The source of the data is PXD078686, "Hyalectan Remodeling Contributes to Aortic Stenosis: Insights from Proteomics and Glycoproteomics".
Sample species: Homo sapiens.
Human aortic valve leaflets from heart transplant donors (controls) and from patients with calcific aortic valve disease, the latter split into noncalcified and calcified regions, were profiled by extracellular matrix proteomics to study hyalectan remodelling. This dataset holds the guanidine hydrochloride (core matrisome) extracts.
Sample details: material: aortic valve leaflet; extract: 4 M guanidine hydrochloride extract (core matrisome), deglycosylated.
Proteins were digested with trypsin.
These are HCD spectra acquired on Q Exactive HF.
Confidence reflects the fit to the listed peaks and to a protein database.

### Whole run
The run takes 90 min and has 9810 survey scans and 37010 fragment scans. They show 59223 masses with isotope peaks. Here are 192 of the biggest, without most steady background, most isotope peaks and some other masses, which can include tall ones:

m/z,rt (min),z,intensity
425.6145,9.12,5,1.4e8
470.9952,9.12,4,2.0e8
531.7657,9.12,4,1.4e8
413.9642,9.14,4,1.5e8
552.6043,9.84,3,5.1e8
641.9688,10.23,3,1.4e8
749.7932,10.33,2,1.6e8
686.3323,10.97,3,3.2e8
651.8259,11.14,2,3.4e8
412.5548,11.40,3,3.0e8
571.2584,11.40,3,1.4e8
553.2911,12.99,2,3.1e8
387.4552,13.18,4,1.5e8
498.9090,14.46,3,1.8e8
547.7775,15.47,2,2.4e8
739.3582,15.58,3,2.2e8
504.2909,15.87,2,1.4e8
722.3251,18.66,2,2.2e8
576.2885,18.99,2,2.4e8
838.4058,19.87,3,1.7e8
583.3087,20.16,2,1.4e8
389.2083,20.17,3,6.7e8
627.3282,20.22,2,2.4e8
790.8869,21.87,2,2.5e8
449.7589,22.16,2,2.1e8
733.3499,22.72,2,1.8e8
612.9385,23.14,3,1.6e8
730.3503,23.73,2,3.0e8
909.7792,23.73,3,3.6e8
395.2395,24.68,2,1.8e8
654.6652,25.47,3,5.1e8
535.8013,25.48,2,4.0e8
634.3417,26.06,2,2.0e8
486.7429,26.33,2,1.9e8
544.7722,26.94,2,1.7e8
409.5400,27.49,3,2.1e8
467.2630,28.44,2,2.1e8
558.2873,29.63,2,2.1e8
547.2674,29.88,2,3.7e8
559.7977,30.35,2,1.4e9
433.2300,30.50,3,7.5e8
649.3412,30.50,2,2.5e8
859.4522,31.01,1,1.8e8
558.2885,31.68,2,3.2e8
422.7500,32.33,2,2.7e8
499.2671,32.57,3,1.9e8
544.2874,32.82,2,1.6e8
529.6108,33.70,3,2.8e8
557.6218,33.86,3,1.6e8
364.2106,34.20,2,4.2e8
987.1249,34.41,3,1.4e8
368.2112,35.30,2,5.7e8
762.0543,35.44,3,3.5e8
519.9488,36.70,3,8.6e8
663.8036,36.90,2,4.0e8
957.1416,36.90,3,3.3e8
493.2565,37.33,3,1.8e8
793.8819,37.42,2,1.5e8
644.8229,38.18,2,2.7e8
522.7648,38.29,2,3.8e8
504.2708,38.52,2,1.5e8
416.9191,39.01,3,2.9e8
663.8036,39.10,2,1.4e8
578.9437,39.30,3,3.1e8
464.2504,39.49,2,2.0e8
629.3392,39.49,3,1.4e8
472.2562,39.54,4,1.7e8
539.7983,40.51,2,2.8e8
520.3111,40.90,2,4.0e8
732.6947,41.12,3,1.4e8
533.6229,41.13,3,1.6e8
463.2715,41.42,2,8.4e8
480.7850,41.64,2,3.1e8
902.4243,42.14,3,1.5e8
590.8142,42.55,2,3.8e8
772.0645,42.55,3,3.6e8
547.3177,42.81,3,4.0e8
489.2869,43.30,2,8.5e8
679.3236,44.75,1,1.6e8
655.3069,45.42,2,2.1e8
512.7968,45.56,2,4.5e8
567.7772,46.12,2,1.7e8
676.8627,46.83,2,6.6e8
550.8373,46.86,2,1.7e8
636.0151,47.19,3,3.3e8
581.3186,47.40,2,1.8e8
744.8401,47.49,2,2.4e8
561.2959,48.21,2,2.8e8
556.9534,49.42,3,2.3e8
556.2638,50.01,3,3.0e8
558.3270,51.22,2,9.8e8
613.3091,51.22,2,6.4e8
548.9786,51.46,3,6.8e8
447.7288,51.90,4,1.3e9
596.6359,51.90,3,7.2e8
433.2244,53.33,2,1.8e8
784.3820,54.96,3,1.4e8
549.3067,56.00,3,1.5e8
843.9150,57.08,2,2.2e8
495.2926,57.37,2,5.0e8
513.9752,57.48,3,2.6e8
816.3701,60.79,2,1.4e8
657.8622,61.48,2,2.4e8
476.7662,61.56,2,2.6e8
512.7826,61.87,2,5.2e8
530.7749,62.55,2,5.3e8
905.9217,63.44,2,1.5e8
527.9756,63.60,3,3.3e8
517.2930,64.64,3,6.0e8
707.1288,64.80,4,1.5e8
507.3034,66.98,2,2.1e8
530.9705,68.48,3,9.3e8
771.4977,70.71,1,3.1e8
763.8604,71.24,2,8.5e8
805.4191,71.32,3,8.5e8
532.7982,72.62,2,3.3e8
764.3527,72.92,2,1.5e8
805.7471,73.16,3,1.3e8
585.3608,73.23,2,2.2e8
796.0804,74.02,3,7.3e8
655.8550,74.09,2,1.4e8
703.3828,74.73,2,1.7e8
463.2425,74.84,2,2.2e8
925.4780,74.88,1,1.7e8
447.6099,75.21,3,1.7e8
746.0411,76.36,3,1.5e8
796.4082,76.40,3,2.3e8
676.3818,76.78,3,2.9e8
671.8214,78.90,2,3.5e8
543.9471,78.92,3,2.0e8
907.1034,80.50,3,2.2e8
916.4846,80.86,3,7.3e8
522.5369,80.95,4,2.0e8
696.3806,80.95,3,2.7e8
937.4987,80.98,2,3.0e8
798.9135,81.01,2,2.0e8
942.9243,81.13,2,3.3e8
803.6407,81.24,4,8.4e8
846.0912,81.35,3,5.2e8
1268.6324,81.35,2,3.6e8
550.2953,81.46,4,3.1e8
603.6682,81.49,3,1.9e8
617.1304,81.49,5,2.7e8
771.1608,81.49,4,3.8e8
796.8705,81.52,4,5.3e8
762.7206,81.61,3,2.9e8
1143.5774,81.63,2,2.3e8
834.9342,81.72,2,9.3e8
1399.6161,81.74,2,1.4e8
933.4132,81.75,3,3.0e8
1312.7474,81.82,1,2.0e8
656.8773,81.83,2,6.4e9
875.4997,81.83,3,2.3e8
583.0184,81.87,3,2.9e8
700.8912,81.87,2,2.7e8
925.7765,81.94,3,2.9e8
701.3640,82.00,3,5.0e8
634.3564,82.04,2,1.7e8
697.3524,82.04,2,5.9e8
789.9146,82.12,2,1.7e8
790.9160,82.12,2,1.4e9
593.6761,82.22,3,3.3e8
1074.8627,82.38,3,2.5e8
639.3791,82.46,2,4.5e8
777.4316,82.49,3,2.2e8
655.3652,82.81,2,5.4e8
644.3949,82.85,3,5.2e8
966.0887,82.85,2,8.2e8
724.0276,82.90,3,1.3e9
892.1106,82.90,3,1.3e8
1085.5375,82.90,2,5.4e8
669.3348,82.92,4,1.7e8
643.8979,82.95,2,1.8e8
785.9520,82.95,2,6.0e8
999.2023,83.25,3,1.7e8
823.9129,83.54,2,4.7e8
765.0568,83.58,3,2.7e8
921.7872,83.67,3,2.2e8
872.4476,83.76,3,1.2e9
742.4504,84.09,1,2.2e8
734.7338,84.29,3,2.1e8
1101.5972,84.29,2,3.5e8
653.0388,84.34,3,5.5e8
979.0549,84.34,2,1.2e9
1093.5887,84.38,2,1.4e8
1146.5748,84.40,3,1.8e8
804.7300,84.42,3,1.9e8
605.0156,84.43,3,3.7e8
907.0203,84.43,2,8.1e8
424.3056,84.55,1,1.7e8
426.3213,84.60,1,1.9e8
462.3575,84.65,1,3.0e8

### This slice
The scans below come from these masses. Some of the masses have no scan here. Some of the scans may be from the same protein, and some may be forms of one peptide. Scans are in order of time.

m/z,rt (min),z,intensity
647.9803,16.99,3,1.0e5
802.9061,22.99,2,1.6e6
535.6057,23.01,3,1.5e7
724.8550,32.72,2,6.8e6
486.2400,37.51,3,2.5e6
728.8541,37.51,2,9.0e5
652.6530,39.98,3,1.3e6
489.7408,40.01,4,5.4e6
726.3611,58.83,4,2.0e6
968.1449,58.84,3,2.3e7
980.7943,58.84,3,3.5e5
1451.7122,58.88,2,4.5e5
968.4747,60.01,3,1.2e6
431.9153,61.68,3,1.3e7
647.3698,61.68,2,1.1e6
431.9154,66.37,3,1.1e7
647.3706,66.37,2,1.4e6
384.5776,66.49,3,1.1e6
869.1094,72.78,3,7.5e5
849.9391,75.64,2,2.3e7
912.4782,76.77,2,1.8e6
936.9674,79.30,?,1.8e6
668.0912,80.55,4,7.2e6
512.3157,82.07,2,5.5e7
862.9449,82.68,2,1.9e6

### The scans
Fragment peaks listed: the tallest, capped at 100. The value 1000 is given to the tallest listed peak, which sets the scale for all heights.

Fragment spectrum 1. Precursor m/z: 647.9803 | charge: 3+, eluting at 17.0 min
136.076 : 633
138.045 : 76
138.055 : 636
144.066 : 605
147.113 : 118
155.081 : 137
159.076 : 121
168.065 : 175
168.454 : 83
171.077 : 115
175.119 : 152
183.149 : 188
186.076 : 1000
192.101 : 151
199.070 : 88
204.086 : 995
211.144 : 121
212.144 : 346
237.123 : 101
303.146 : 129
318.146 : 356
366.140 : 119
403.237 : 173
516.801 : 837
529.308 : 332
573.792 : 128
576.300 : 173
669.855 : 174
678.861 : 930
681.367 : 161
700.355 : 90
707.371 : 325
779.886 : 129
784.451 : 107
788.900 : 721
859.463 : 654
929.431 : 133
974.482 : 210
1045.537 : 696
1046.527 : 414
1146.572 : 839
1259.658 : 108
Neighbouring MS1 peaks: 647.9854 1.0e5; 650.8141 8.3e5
Ions assigned:
147.11 → y1
529.31 → y4
859.46 → y8
974.48 → y9
1045.54 → y10
1146.57 → y11
573.79 → y11++
1259.66 → y12
678.86 → y13++
707.37 → y14++
318.15 → b3
669.86 → y13-H2O++
138.06 → oxonium HexNAc fragment
144.07 → oxonium HexNAc fragment
168.07 → oxonium HexNAc-2H2O
186.08 → oxonium HexNAc-H2O
204.09 → oxonium HexNAc
366.14 → oxonium HexHexNAc
788.90 → Y0++
155.08 → int GP
159.08 → int GT
183.15 → int PL-CO
211.14 → int PL
136.08 → imm Y
Leading candidate: YGPLTADGTTAPERK, carrying O-linked sugar of composition HexNAc1Hex1 (+365.132 Da) at an undetermined site
Probability correct: 90%
Protein: Tenascin-X (TNXB, P22105)

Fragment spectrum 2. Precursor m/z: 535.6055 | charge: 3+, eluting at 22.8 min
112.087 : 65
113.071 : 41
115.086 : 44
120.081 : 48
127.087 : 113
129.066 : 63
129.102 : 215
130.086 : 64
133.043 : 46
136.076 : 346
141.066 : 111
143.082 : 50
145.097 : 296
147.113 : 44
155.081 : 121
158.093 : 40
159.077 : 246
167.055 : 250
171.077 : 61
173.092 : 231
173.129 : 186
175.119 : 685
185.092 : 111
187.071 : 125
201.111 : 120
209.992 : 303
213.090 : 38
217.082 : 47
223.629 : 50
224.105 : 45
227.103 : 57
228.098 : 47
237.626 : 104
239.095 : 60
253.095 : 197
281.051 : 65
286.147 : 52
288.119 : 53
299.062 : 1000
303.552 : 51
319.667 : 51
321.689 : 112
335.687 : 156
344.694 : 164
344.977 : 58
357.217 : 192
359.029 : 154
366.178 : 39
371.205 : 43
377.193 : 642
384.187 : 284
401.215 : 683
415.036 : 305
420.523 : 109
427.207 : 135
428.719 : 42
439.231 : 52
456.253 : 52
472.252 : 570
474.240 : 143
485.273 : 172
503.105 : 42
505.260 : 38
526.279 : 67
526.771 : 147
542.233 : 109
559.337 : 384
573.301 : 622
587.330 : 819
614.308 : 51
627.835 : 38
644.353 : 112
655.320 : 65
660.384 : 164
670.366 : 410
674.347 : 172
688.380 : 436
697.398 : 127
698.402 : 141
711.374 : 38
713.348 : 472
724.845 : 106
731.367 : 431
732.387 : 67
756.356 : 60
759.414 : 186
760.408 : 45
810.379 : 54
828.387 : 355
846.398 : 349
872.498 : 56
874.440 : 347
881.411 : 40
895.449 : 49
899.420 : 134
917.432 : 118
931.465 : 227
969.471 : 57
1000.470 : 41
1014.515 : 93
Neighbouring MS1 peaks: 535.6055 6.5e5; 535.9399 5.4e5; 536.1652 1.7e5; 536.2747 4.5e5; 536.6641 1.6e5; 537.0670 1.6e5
Ions assigned:
175.12 → y1
401.22 → y3
201.11 → y3++
472.25 → y4
573.30 → y5
674.35 → y6
731.37 → y7
846.40 → y8
917.43 → y9
724.85 → y14++
377.19 → b3
474.24 → b4
237.63 → b4++
587.33 → b5
688.38 → b6
344.69 → b6++
759.41 → b7
874.44 → b8
931.47 → b9
158.09 → y1-NH3
286.15 → y2-H2O
384.19 → y3-NH3
828.39 → y8-H2O
899.42 → y9-H2O
1000.47 → y10-H2O
670.37 → b6-H2O
335.69 → b6-H2O++
371.21 → b7-H2O++
428.72 → b8-H2O++
559.34 → a5
660.38 → a6
127.09 → int GP-CO
141.07 → int GT-H2O
145.10 → int TA-CO
155.08 → int GP
159.08 → int GT
173.09 → int TA
187.07 → int AD
227.10 → int PE
288.12 → int TAD
112.09 → imm R-NH3
136.08 → imm Y
Leading candidate: RYGPLTADGTTAPER
Probability correct: 99%
Protein: Tenascin-X (TNXB, P22105)

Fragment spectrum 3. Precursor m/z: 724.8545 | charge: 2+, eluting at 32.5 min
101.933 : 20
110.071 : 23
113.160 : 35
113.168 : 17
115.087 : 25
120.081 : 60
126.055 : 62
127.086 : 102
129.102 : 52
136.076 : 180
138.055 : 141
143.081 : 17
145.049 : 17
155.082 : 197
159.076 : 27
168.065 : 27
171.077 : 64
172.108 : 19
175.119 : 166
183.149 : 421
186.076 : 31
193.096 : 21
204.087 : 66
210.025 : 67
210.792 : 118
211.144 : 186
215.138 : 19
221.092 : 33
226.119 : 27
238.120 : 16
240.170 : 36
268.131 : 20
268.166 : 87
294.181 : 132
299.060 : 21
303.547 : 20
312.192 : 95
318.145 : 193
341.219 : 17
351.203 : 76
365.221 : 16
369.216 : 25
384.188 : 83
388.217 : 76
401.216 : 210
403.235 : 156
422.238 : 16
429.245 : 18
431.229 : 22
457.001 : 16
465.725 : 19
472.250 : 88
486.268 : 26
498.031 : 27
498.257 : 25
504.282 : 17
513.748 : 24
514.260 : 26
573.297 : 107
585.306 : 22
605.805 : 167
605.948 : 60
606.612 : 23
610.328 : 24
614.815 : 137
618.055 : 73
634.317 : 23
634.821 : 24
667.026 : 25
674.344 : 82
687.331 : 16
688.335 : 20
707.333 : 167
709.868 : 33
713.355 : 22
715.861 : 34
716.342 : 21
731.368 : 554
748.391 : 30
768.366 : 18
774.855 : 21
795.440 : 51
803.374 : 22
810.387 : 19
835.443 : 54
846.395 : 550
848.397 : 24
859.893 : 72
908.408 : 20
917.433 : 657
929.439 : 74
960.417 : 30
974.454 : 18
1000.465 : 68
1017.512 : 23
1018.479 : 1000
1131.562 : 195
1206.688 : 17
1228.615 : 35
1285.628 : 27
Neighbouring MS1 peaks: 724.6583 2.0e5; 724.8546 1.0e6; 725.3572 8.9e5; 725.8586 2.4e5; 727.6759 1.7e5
Relative to scan 2, the neutral mass is about 156.10 Da lighter. Shared peaks include that scan's y1, y3, y4, y5, y6, y7, y8 and y9. Shifted by that mass: that scan's b3 to 221.09 (b2 here), b4 to 318.15 (b3 here), b5 to 431.23 (b4 here).
Ions assigned:
175.12 → y1
401.22 → y3
472.25 → y4
573.30 → y5
674.34 → y6
731.37 → y7
846.40 → y8
917.43 → y9
1018.48 → y10
1131.56 → y11
1228.62 → y12
614.82 → y12++
1285.63 → y13
221.09 → b2
318.15 → b3
431.23 → b4
384.19 → y3-NH3
713.36 → y7-H2O
1000.47 → y10-H2O
605.81 → y12-H2O++
634.32 → y13-H2O++
514.26 → b5-H2O
585.31 → b6-H2O
193.10 → a2
403.24 → a4
716.34 → parent-NH3++
127.09 → int GP-CO
155.08 → int GP
159.08 → int GT
183.15 → int PL-CO
211.14 → int PL
215.14 → int LT
268.17 → int GPL
294.18 → int PLT-H2O
312.19 → int PLT
498.26 → int PLTAD
136.08 → imm Y
634.82 → y13-H2O++ 13C
Leading candidate: YGPLTADGTTAPER
Probability correct: 99%
Protein: Tenascin-X (TNXB, P22105)

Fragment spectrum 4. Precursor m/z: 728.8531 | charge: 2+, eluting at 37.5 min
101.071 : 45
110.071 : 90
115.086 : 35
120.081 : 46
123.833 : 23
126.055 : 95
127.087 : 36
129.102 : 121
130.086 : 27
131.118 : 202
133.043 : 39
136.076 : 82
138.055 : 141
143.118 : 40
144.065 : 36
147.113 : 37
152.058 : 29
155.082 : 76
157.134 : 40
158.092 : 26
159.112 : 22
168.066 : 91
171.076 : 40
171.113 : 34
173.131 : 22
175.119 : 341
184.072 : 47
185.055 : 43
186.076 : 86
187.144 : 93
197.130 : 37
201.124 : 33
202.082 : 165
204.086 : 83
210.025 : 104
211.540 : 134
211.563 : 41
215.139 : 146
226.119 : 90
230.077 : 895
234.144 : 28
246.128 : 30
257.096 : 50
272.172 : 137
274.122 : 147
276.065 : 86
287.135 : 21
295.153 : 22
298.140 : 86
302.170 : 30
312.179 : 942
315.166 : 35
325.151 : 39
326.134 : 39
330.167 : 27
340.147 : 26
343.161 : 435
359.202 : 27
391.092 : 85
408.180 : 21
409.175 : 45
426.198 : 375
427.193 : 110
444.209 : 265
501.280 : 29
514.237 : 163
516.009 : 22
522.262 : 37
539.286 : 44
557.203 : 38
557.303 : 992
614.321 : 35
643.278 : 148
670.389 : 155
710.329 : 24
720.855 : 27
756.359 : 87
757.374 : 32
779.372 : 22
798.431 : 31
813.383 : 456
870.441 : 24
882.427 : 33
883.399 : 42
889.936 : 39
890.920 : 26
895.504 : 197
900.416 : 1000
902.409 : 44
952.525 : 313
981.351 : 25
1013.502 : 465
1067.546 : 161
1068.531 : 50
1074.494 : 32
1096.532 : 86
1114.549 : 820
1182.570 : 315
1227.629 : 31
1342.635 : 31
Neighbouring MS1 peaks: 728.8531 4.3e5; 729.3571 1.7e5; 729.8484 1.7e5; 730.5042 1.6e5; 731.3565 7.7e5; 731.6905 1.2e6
Ions assigned:
175.12 → y1
312.18 → y2
514.24 → y4
643.28 → y5
756.36 → y6
813.38 → y7
900.42 → y8
1013.50 → y9
1114.55 → y10
1227.63 → y11
614.32 → y11++
230.08 → b2
343.16 → b3
444.21 → b4
158.09 → y1-NH3
295.15 → y2-NH3
883.40 → y8-NH3
1096.53 → y10-H2O
325.15 → b3-H2O
326.13 → b3-NH3
426.20 → b4-H2O
539.29 → b5-H2O
202.08 → a2
315.17 → a3
143.12 → int GL-CO
171.11 → int GL
187.14 → int IT-CO
197.13 → int IT-H2O
201.12 → int LS
215.14 → int IT
302.17 → int TLS
330.17 → int DIT
110.07 → imm H
Leading candidate: NDITLSGLESDHR
Probability correct: 99%
Protein: Tenascin-X (TNXB, P22105)

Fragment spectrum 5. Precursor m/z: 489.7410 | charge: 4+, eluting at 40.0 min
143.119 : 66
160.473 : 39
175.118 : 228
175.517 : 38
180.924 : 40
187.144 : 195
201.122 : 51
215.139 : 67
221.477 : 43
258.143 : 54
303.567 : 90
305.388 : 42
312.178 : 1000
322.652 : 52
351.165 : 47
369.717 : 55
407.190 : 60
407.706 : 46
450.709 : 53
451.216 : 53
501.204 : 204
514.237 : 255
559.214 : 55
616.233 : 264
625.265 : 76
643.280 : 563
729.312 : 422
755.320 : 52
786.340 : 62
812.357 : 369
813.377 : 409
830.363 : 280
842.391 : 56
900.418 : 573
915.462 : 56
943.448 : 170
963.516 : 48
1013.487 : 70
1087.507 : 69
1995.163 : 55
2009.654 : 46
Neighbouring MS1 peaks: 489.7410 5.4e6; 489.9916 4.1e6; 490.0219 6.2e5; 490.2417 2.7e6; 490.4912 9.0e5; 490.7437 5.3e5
Against scan 4, the neutral mass is about 499.24 Da heavier. Recurring here: that scan's y1, y2, y4, y5, y7, y8 and y9. Shifted by that mass: that scan's b2 to 729.31 (b7 here), b3 to 842.39 (b8 here), b4 to 943.45 (b9 here).
Ions assigned:
175.12 → y1
312.18 → y2
514.24 → y4
643.28 → y5
813.38 → y7
407.19 → y7++
900.42 → y8
450.71 → y8++
1013.49 → y9
729.31 → b7
842.39 → b8
943.45 → b9
625.27 → y5-H2O
143.12 → a2
187.14 → int IT-CO
201.12 → int LS
215.14 → int IT
258.14 → int LSG
Leading candidate: IGGDRN[Deamidated]DITLSGLESDHR
Probability correct: 90%
Protein: Tenascin-X (TNXB, P22105)

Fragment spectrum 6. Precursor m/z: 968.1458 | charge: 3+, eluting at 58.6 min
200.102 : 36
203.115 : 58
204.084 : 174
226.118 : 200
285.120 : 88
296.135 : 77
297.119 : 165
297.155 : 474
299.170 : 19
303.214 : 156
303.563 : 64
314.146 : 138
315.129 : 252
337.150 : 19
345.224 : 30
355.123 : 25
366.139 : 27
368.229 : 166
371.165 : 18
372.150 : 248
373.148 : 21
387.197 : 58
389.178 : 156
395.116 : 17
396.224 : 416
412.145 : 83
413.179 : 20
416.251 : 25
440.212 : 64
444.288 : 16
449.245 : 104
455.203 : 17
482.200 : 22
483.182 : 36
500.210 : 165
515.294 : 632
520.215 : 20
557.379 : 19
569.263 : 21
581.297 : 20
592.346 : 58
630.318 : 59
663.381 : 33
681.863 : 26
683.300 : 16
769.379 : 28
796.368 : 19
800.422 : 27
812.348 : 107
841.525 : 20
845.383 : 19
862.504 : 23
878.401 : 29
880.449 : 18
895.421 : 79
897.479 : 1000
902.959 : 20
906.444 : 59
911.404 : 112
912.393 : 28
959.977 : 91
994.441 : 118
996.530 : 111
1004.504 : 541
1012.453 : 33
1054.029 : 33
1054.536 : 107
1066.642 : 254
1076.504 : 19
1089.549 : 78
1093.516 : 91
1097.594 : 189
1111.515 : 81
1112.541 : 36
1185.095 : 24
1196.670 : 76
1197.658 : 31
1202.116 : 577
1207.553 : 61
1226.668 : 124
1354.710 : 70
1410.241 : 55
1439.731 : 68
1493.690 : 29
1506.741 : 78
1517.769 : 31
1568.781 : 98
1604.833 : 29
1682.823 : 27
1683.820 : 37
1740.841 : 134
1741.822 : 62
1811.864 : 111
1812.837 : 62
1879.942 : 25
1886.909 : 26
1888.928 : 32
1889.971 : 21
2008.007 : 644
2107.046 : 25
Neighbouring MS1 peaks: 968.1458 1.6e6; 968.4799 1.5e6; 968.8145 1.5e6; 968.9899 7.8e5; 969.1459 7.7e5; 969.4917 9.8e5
Ions assigned:
303.21 → y2
515.29 → y4
630.32 → y5
800.42 → y7
897.48 → y8
449.25 → y8++
996.53 → y9
1097.59 → y10
1196.67 → y11
1439.73 → y13
1568.78 → y14
1683.82 → y15
1740.84 → y16
1811.86 → y17
906.44 → y17++
2008.01 → y19
1004.50 → y19++
2107.05 → y20
1054.03 → y20++
1089.55 → y21++
1202.12 → y23++
315.13 → b3
372.15 → b4
500.21 → b5
796.37 → b8
895.42 → b9
880.45 → y8-NH3
297.12 → b3-H2O
355.12 → b4-NH3
482.20 → b5-H2O
483.18 → b5-NH3
878.40 → b9-NH3
200.10 → int AQ
226.12 → int QP
297.16 → int PQA
299.17 → int QAV
314.15 → int QGQ
396.22 → int PQAV
440.21 → int PVAGD
592.35 → int PQAVPV
Leading candidate: DAQGQPQAVPVAGDENEVTVPGLDPDRK
Probability correct: 99%
Protein: Tenascin-X (TNXB, P22105)
Probably co-isolated: QGFSYQC[Carbamidomethyl]PQGQVIVAVR (2+), giving y3 345.22, y5 557.38, y8 841.53, y10 1066.64, y11 1226.67, b13 1493.69

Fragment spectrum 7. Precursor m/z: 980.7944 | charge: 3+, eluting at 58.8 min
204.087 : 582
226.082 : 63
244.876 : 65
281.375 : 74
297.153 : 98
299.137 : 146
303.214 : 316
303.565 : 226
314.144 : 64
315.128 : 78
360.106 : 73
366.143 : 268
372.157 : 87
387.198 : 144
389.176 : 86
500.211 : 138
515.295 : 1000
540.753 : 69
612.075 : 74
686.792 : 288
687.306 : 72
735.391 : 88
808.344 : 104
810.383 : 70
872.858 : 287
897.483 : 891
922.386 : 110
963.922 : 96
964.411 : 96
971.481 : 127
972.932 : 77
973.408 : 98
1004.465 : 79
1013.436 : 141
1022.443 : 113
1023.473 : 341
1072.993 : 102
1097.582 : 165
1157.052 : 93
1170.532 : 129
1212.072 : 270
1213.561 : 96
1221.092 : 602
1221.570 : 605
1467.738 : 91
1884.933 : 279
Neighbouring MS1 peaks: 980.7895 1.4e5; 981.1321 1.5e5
Ions assigned:
303.21 → y2
515.30 → y4
897.48 → y8
1097.58 → y10
1023.47 → y19++
1072.99 → y20++
1221.09 → y23++
315.13 → b3
372.16 → b4
500.21 → b5
1212.07 → y23-H2O++
297.15 → int PQA
314.14 → int QGQ
Leading candidate: DAQGQPQAVPVAGDENEVTVPGLDPDRK + a calcium ion in place of two protons (+37.947 Da) (site open)
Probability correct: 40%
Protein: Tenascin-X (TNXB, P22105), if the peptide is right

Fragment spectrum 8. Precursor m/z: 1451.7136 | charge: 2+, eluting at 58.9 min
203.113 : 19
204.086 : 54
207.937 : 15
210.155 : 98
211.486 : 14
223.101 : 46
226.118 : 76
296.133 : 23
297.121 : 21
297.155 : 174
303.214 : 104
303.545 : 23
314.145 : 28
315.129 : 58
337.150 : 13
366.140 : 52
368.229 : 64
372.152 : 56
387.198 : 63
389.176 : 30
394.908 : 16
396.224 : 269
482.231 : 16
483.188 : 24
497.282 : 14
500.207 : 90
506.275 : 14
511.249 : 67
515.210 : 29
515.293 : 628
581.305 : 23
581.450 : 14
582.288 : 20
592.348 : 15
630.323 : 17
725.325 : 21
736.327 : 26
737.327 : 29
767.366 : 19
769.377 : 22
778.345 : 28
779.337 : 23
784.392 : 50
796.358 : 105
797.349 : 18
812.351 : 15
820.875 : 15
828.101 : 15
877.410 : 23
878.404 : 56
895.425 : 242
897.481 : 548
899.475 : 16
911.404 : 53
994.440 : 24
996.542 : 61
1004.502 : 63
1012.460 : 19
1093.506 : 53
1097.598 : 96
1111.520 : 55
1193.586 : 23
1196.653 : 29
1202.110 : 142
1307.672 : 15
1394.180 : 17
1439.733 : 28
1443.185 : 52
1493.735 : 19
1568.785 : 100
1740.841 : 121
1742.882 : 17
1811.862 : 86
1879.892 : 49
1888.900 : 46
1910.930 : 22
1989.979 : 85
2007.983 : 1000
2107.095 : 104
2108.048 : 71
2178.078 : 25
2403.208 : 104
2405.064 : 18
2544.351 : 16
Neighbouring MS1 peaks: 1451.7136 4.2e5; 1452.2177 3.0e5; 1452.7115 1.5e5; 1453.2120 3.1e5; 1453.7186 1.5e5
Same neutral mass as scan 6, in a different charge state and at about the same time. Shared peaks include scan 6's y11, y13, y14, y16, y17, y19, y19++ and y23++.
Ions assigned:
303.21 → y2
515.29 → y4
630.32 → y5
897.48 → y8
996.54 → y9
1097.60 → y10
1196.65 → y11
1439.73 → y13
1568.79 → y14
1740.84 → y16
1811.86 → y17
1910.93 → y18
2007.98 → y19
1004.50 → y19++
2107.10 → y20
2178.08 → y21
2403.21 → y23
1202.11 → y23++
1394.18 → y27++
315.13 → b3
372.15 → b4
500.21 → b5
725.33 → b7
796.36 → b8
895.43 → b9
497.28 → y4-H2O
1307.67 → y12-H2O
1989.98 → y19-H2O
1193.59 → y23-NH3++
297.12 → b3-H2O
483.19 → b5-NH3
778.35 → b8-H2O
779.34 → b8-NH3
877.41 → b9-H2O
878.40 → b9-NH3
1888.90 → b19-H2O
1443.19 → parent-NH3++
226.12 → int QP
297.16 → int PQA
314.15 → int QGQ
396.22 → int PQAV
592.35 → int PQAVPV
Leading candidate: DAQGQPQAVPVAGDENEVTVPGLDPDRK
Probability correct: 99%
Protein: Tenascin-X (TNXB, P22105)

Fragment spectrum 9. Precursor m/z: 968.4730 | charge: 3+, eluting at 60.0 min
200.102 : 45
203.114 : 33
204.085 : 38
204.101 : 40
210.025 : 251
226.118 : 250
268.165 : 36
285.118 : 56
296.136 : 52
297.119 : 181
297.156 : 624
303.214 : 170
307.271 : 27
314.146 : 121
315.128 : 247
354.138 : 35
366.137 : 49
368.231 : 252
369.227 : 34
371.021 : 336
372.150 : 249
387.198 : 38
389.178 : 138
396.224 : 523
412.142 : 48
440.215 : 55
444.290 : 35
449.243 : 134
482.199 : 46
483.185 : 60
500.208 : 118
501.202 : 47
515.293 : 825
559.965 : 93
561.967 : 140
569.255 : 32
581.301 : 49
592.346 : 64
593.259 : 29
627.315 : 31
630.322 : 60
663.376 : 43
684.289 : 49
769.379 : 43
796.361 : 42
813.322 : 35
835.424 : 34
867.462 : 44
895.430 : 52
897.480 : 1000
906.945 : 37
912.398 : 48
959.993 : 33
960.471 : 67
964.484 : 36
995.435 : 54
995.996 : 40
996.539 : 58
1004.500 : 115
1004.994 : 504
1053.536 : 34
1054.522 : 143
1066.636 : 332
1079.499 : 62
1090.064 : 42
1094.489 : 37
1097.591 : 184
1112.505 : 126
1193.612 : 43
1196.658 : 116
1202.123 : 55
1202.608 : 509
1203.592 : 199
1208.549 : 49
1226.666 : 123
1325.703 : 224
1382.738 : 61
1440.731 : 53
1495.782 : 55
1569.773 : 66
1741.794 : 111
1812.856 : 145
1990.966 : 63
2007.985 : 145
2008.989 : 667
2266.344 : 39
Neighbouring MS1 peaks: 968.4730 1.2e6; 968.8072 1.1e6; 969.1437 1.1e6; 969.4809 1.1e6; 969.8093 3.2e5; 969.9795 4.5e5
Relative to scan 6, the neutral mass is about 0.98 Da heavier. The peaks in common include scan 6's y2, y4, y5, y8, y8++, y9, y10 and y11. Shifted by that mass, divided by the ion's charge: that scan's y13 to 1440.73, y14 to 1569.77, y16 to 1741.79, y17 to 1812.86, y17++ to 906.95.
Ions assigned:
303.21 → y2
515.29 → y4
630.32 → y5
897.48 → y8
449.24 → y8++
996.54 → y9
1097.59 → y10
1196.66 → y11
1325.70 → y12
1440.73 → y13
1569.77 → y14
1741.79 → y16
1812.86 → y17
906.95 → y17++
2008.99 → y19
1004.99 → y19++
1054.52 → y20++
1090.06 → y21++
1202.61 → y23++
315.13 → b3
372.15 → b4
500.21 → b5
796.36 → b8
895.43 → b9
1990.97 → y19-H2O
996.00 → y19-H2O++
1193.61 → y23-H2O++
297.12 → b3-H2O
354.14 → b4-H2O
482.20 → b5-H2O
483.19 → b5-NH3
200.10 → int AQ
226.12 → int QP
268.17 → int AVP
297.16 → int PQA
314.15 → int QGQ
396.22 → int PQAV
440.22 → int PVAGD
569.26 → int PVAGDE
592.35 → int PQAVPV
Leading candidate: DAQGQPQAVPVAGDEN[Deamidated]EVTVPGLDPDRK
Probability correct: 99%
Protein: Tenascin-X (TNXB, P22105)

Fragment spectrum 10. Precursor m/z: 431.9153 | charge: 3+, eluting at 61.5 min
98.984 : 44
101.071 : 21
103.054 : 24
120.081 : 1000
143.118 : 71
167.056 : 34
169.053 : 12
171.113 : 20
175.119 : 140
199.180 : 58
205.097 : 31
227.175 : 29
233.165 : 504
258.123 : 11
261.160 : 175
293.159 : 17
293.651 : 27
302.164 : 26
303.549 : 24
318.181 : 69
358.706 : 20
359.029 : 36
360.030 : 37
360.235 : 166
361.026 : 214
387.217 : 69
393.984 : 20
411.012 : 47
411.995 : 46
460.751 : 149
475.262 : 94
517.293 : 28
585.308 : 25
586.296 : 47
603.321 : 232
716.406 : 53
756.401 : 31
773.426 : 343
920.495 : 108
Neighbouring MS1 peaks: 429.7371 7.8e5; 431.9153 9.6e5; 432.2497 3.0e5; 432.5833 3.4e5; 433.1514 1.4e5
Ions assigned:
175.12 → y1
360.24 → y3
475.26 → y4
603.32 → y5
302.16 → y5++
716.41 → y6
358.71 → y6++
773.43 → y7
387.22 → y7++
920.50 → y8
460.75 → y8++
517.29 → y9++
261.16 → b2
585.31 → y5-H2O
586.30 → y5-NH3
293.16 → y5-H2O++
293.65 → y5-NH3++
756.40 → y7-NH3
233.17 → a2
143.12 → int GI-CO
171.11 → int GI
199.18 → int LL-CO
205.10 → int FG
227.18 → int LL
318.18 → int LFG
101.07 → imm Q
120.08 → imm F
Leading candidate: FLLFGIQDGKR
Probability correct: 99%
Protein: Tenascin-X (TNXB, P22105)

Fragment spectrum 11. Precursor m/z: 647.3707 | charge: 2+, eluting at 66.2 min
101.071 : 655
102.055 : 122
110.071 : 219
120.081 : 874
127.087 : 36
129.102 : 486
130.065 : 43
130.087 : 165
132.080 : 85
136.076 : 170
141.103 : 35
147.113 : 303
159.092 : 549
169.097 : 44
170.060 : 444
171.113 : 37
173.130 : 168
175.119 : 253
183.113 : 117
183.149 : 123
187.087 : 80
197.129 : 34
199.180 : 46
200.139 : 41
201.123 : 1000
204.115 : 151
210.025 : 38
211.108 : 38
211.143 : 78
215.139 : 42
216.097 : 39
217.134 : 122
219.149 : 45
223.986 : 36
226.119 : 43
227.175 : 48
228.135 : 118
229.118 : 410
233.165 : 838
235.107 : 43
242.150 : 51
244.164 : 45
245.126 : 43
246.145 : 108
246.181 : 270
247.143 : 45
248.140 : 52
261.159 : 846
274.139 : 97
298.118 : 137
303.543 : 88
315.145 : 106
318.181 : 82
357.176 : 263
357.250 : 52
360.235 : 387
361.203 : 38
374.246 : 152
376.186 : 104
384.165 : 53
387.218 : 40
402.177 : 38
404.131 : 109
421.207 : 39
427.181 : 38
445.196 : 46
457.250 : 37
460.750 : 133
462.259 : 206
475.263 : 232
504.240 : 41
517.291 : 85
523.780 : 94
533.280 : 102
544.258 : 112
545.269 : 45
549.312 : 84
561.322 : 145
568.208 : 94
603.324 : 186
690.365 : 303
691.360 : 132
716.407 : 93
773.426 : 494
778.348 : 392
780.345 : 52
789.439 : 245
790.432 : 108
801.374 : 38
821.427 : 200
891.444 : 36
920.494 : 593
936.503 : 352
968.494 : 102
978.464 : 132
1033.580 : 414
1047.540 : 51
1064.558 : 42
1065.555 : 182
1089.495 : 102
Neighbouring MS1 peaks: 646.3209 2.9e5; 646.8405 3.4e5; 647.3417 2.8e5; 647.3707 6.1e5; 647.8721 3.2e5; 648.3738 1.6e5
The same neutral mass as scan 10, at another charge, but 5 min later. The peaks in common include scan 10's y4, y5, y6, y7, y7++, y8, y8++ and y9++.
Ions assigned:
175.12 → y1
360.24 → y3
475.26 → y4
603.32 → y5
716.41 → y6
773.43 → y7
387.22 → y7++
920.49 → y8
460.75 → y8++
1033.58 → y9
517.29 → y9++
261.16 → b2
374.25 → b3
457.25 → y4-H2O
233.17 → a2
318.18 → int LFG
101.07 → imm Q
120.08 → imm F
Leading candidate: FLLFGIQDGKR
Probability correct: 99%
Protein: Tenascin-X (TNXB, P22105)
Probably co-isolated: DLQFVEVTDVK (2+), giving y1 147.11, b2 229.12, y2 246.18, b3 357.18, y4 462.26, y5 561.32, y6 690.37, y7 789.44, y8 936.50, y9 1064.56

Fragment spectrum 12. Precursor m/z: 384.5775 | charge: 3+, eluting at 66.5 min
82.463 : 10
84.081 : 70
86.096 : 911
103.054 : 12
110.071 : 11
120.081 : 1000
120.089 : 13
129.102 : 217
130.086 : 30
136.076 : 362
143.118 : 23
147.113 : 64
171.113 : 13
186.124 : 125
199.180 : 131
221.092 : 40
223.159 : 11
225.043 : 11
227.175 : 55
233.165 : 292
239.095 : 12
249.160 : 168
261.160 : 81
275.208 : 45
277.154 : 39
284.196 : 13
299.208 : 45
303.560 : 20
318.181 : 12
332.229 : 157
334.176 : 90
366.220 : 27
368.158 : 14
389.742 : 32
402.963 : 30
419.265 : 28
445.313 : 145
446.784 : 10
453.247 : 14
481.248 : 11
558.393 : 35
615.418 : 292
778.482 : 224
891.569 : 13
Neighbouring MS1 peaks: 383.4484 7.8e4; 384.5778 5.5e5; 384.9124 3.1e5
Ions assigned:
147.11 → y1
275.21 → y2
332.23 → y3
445.31 → y4
223.16 → y4++
558.39 → y5
615.42 → y6
778.48 → y7
389.74 → y7++
891.57 → y8
261.16 → b2
129.10 → y1-H2O
130.09 → y1-NH3
233.17 → a2
143.12 → int GL-CO
171.11 → int GL
186.12 → int GK
199.18 → int LL-CO
221.09 → int YG
227.18 → int LL
249.16 → int LY-CO
277.15 → int LY
284.20 → int GLL
299.21 → int LGK
334.18 → int LYG
84.08 → imm K-NH3
86.10 → imm L/I
120.08 → imm F
136.08 → imm Y
Leading candidate: FLLYGLLGKK
Probability correct: 99%
Protein: Tenascin-X (TNXB, P22105)

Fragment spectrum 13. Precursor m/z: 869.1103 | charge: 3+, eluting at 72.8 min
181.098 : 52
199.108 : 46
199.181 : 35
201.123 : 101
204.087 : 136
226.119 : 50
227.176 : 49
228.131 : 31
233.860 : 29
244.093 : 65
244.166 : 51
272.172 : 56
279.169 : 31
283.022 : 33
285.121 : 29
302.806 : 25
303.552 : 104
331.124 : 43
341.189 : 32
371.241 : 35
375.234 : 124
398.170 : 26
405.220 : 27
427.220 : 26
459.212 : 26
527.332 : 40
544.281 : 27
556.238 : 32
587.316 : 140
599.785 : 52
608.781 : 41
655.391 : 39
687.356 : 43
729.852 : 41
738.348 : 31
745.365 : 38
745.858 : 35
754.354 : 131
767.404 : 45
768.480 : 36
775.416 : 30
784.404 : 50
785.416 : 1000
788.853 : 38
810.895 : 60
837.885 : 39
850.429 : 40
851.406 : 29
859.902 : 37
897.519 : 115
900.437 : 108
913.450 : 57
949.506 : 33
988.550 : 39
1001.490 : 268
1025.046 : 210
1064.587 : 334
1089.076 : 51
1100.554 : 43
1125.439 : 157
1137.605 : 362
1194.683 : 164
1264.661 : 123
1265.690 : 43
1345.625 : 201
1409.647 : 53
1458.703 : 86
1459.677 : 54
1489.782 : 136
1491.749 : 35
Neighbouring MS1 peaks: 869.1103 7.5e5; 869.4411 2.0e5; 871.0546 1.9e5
Ions assigned:
375.23 → y3
587.32 → y5
785.42 → y7
900.44 → y8
1001.49 → y9
1100.55 → y10
1025.05 → y18++
1089.08 → y20++
1137.61 → y21++
244.09 → b3
331.12 → b4
556.24 → b7
767.40 → y7-H2O
784.40 → y14-H2O++
181.10 → int PT-H2O
199.11 → int PT
201.12 → int VT
226.12 → int PGA
Leading candidate: GDASPGAPPRLGELWVTDPTPDSLR with an M+1 precursor
Probability correct: 90%
Protein: Tenascin-X (TNXB, P22105)

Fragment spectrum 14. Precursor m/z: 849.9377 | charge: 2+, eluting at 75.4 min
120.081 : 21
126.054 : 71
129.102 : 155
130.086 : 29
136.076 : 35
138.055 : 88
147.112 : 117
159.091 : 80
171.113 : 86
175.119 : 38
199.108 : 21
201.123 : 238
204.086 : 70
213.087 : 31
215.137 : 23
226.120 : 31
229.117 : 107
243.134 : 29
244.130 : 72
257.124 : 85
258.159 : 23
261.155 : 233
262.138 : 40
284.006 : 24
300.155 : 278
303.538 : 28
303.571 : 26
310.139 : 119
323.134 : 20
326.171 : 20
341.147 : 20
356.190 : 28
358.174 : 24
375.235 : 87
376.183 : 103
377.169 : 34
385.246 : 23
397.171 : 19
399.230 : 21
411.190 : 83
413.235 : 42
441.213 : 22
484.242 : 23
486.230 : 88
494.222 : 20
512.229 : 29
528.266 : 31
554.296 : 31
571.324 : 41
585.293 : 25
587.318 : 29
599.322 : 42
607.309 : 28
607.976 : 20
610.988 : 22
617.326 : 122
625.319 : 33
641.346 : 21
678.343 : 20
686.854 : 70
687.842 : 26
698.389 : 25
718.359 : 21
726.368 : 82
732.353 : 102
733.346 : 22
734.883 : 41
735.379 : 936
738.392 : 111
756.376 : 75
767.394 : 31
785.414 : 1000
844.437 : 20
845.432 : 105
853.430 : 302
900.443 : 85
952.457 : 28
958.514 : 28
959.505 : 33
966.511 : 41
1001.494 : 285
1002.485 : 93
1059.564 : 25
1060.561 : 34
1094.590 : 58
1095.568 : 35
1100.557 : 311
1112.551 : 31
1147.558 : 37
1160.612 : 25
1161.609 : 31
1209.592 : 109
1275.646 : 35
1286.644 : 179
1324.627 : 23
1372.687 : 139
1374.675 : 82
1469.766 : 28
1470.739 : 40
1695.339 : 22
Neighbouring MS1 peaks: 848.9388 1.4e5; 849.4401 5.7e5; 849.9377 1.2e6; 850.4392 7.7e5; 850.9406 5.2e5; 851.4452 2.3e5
Ions assigned:
175.12 → y1
375.24 → y3
587.32 → y5
785.41 → y7
900.44 → y8
1001.49 → y9
1100.56 → y10
1286.64 → y11
171.11 → b2
300.16 → b3
413.24 → b4
599.32 → b5
698.39 → b6
1112.55 → b10
1209.59 → b11
1324.63 → b12
767.39 → y7-H2O
756.38 → y13-NH3++
385.25 → a4
571.32 → a5
159.09 → imm W
Leading candidate: LGELWVTDPTPDSLR
Probability correct: 99%
Protein: Tenascin-X (TNXB, P22105)

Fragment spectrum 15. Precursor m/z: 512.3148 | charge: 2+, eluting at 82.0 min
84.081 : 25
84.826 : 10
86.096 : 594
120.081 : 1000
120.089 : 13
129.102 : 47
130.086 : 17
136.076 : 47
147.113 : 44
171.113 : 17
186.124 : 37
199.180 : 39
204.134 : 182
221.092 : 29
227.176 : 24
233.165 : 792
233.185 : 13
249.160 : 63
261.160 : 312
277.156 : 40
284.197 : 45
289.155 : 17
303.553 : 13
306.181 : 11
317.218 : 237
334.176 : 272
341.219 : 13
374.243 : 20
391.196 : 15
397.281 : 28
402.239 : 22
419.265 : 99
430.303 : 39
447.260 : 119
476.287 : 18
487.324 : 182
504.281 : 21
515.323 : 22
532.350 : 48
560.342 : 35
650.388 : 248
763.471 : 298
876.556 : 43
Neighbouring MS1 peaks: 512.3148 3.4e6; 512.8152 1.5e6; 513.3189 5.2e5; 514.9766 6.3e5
Relative to scan 12, this peptide measures about 128.10 Da lighter. The peaks in common include scan 12's b2 and y1. Shifted by that mass: scan 12's y3 to 204.13 (y2 here), y4 to 317.22 (y3 here), y5 to 430.30 (y4 here), y6 to 487.32 (y5 here), y7 to 650.39 (y6 here).
Ions assigned:
147.11 → y1
204.13 → y2
317.22 → y3
430.30 → y4
487.32 → y5
650.39 → y6
763.47 → y7
876.56 → y8
261.16 → b2
374.24 → b3
129.10 → y1-H2O
130.09 → y1-NH3
186.12 → y2-H2O
233.17 → a2
171.11 → int GL
199.18 → int LL-CO
221.09 → int YG
227.18 → int LL
249.16 → int LY-CO
277.16 → int LY
284.20 → int GLL
334.18 → int LYG
341.22 → int GLLG
447.26 → int LLYG
84.08 → imm K-NH3
86.10 → imm L/I
120.08 → imm F
136.08 → imm Y
Leading candidate: FLLYGLLGK
Probability correct: 99%
Protein: Tenascin-X (TNXB, P22105)

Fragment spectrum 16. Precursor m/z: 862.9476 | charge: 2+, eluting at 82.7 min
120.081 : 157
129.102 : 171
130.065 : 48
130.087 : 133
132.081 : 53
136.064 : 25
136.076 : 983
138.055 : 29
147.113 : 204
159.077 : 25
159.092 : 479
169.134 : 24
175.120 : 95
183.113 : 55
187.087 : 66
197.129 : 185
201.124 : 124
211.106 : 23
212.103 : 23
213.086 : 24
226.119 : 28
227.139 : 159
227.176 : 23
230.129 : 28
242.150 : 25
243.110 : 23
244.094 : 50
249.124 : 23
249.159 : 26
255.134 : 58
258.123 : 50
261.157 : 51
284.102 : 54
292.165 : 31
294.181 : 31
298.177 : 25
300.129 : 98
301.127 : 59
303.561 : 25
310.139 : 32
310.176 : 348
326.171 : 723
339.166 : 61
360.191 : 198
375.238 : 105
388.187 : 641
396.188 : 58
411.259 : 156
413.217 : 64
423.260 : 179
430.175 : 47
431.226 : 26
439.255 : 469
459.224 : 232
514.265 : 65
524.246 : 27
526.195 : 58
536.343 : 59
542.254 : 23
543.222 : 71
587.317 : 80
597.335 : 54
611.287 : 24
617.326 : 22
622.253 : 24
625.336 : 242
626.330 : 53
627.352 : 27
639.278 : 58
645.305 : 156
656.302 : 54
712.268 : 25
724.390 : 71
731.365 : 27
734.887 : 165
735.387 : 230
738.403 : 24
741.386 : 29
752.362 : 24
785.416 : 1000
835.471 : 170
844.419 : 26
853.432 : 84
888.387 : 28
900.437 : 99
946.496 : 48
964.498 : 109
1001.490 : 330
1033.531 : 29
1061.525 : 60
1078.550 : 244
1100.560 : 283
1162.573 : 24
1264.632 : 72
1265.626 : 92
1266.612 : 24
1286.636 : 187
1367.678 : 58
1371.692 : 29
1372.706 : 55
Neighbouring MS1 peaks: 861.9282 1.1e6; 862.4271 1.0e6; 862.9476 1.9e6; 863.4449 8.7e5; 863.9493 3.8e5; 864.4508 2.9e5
Compared with scan 14, this peptide measures about 26.02 Da heavier. Recurring here: scan 14's y1, y3, y5, y7, y8, y9, y10 and y11. Shifted by that mass: that scan's b2 to 197.13, b3 to 326.17, b4 to 439.26, b5 to 625.34.
Ions assigned:
175.12 → y1
375.24 → y3
587.32 → y5
785.42 → y7
900.44 → y8
1001.49 → y9
1100.56 → y10
1286.64 → y11
197.13 → b2
326.17 → b3
439.26 → b4
625.34 → b5
169.13 → a2
298.18 → a3
411.26 → a4
159.09 → imm W
Leading candidate: [Delta:H(2)C(2)]-LGELWVTDPTPDSLR
Probability correct: 90%
Protein: Tenascin-X (TNXB, P22105)

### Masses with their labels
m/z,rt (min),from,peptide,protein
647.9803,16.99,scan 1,"YGPLTADGTTAPERK and O-linked sugar of composition HexNAc1Hex1 (+365.132 Da), position not fixed by the fragments",TNXB
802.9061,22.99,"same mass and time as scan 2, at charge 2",RYGPLTADGTTAPER,TNXB
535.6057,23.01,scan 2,RYGPLTADGTTAPER,TNXB
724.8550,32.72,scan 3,YGPLTADGTTAPER,TNXB
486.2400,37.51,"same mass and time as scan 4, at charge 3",NDITLSGLESDHR,TNXB
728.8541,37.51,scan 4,NDITLSGLESDHR,TNXB
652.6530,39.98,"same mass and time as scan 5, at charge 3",IGGDRN[Deamidated]DITLSGLESDHR,TNXB
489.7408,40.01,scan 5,IGGDRN[Deamidated]DITLSGLESDHR,TNXB
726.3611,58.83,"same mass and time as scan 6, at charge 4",DAQGQPQAVPVAGDENEVTVPGLDPDRK,TNXB
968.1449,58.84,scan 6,DAQGQPQAVPVAGDENEVTVPGLDPDRK,TNXB
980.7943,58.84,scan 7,"DAQGQPQAVPVAGDENEVTVPGLDPDRK plus a calcium ion in place of two protons (+37.947 Da), site not determined (only a guess)","TNXB, if the peptide is right"
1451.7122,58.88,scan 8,DAQGQPQAVPVAGDENEVTVPGLDPDRK,TNXB
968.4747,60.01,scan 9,DAQGQPQAVPVAGDEN[Deamidated]EVTVPGLDPDRK,TNXB
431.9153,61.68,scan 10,FLLFGIQDGKR,TNXB
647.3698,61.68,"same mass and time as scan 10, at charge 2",FLLFGIQDGKR,TNXB
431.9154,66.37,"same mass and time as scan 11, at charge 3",FLLFGIQDGKR,TNXB
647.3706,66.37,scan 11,FLLFGIQDGKR,TNXB
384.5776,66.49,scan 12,FLLYGLLGKK,TNXB
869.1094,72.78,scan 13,GDASPGAPPRLGELWVTDPTPDSLR with an M+1 precursor,TNXB
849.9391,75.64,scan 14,LGELWVTDPTPDSLR,TNXB
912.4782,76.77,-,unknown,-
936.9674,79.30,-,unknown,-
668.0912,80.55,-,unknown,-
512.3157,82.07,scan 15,FLLYGLLGK,TNXB
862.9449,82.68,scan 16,[Delta:H(2)C(2)]-LGELWVTDPTPDSLR,TNXB

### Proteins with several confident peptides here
- Scans 1, 2, 3, 4, 5, 6, 8, 9, 10, 11, 12, 13, 14, 15 and 16: 11 peptides of Tenascin-X (TNXB, P22105). These scans cover residues 1235-1250, 1297-1324, 1643-1653, 1667-1691, 1739-1748 and 1927-1944 of its 4244 residues. Scan 7 may belong here too.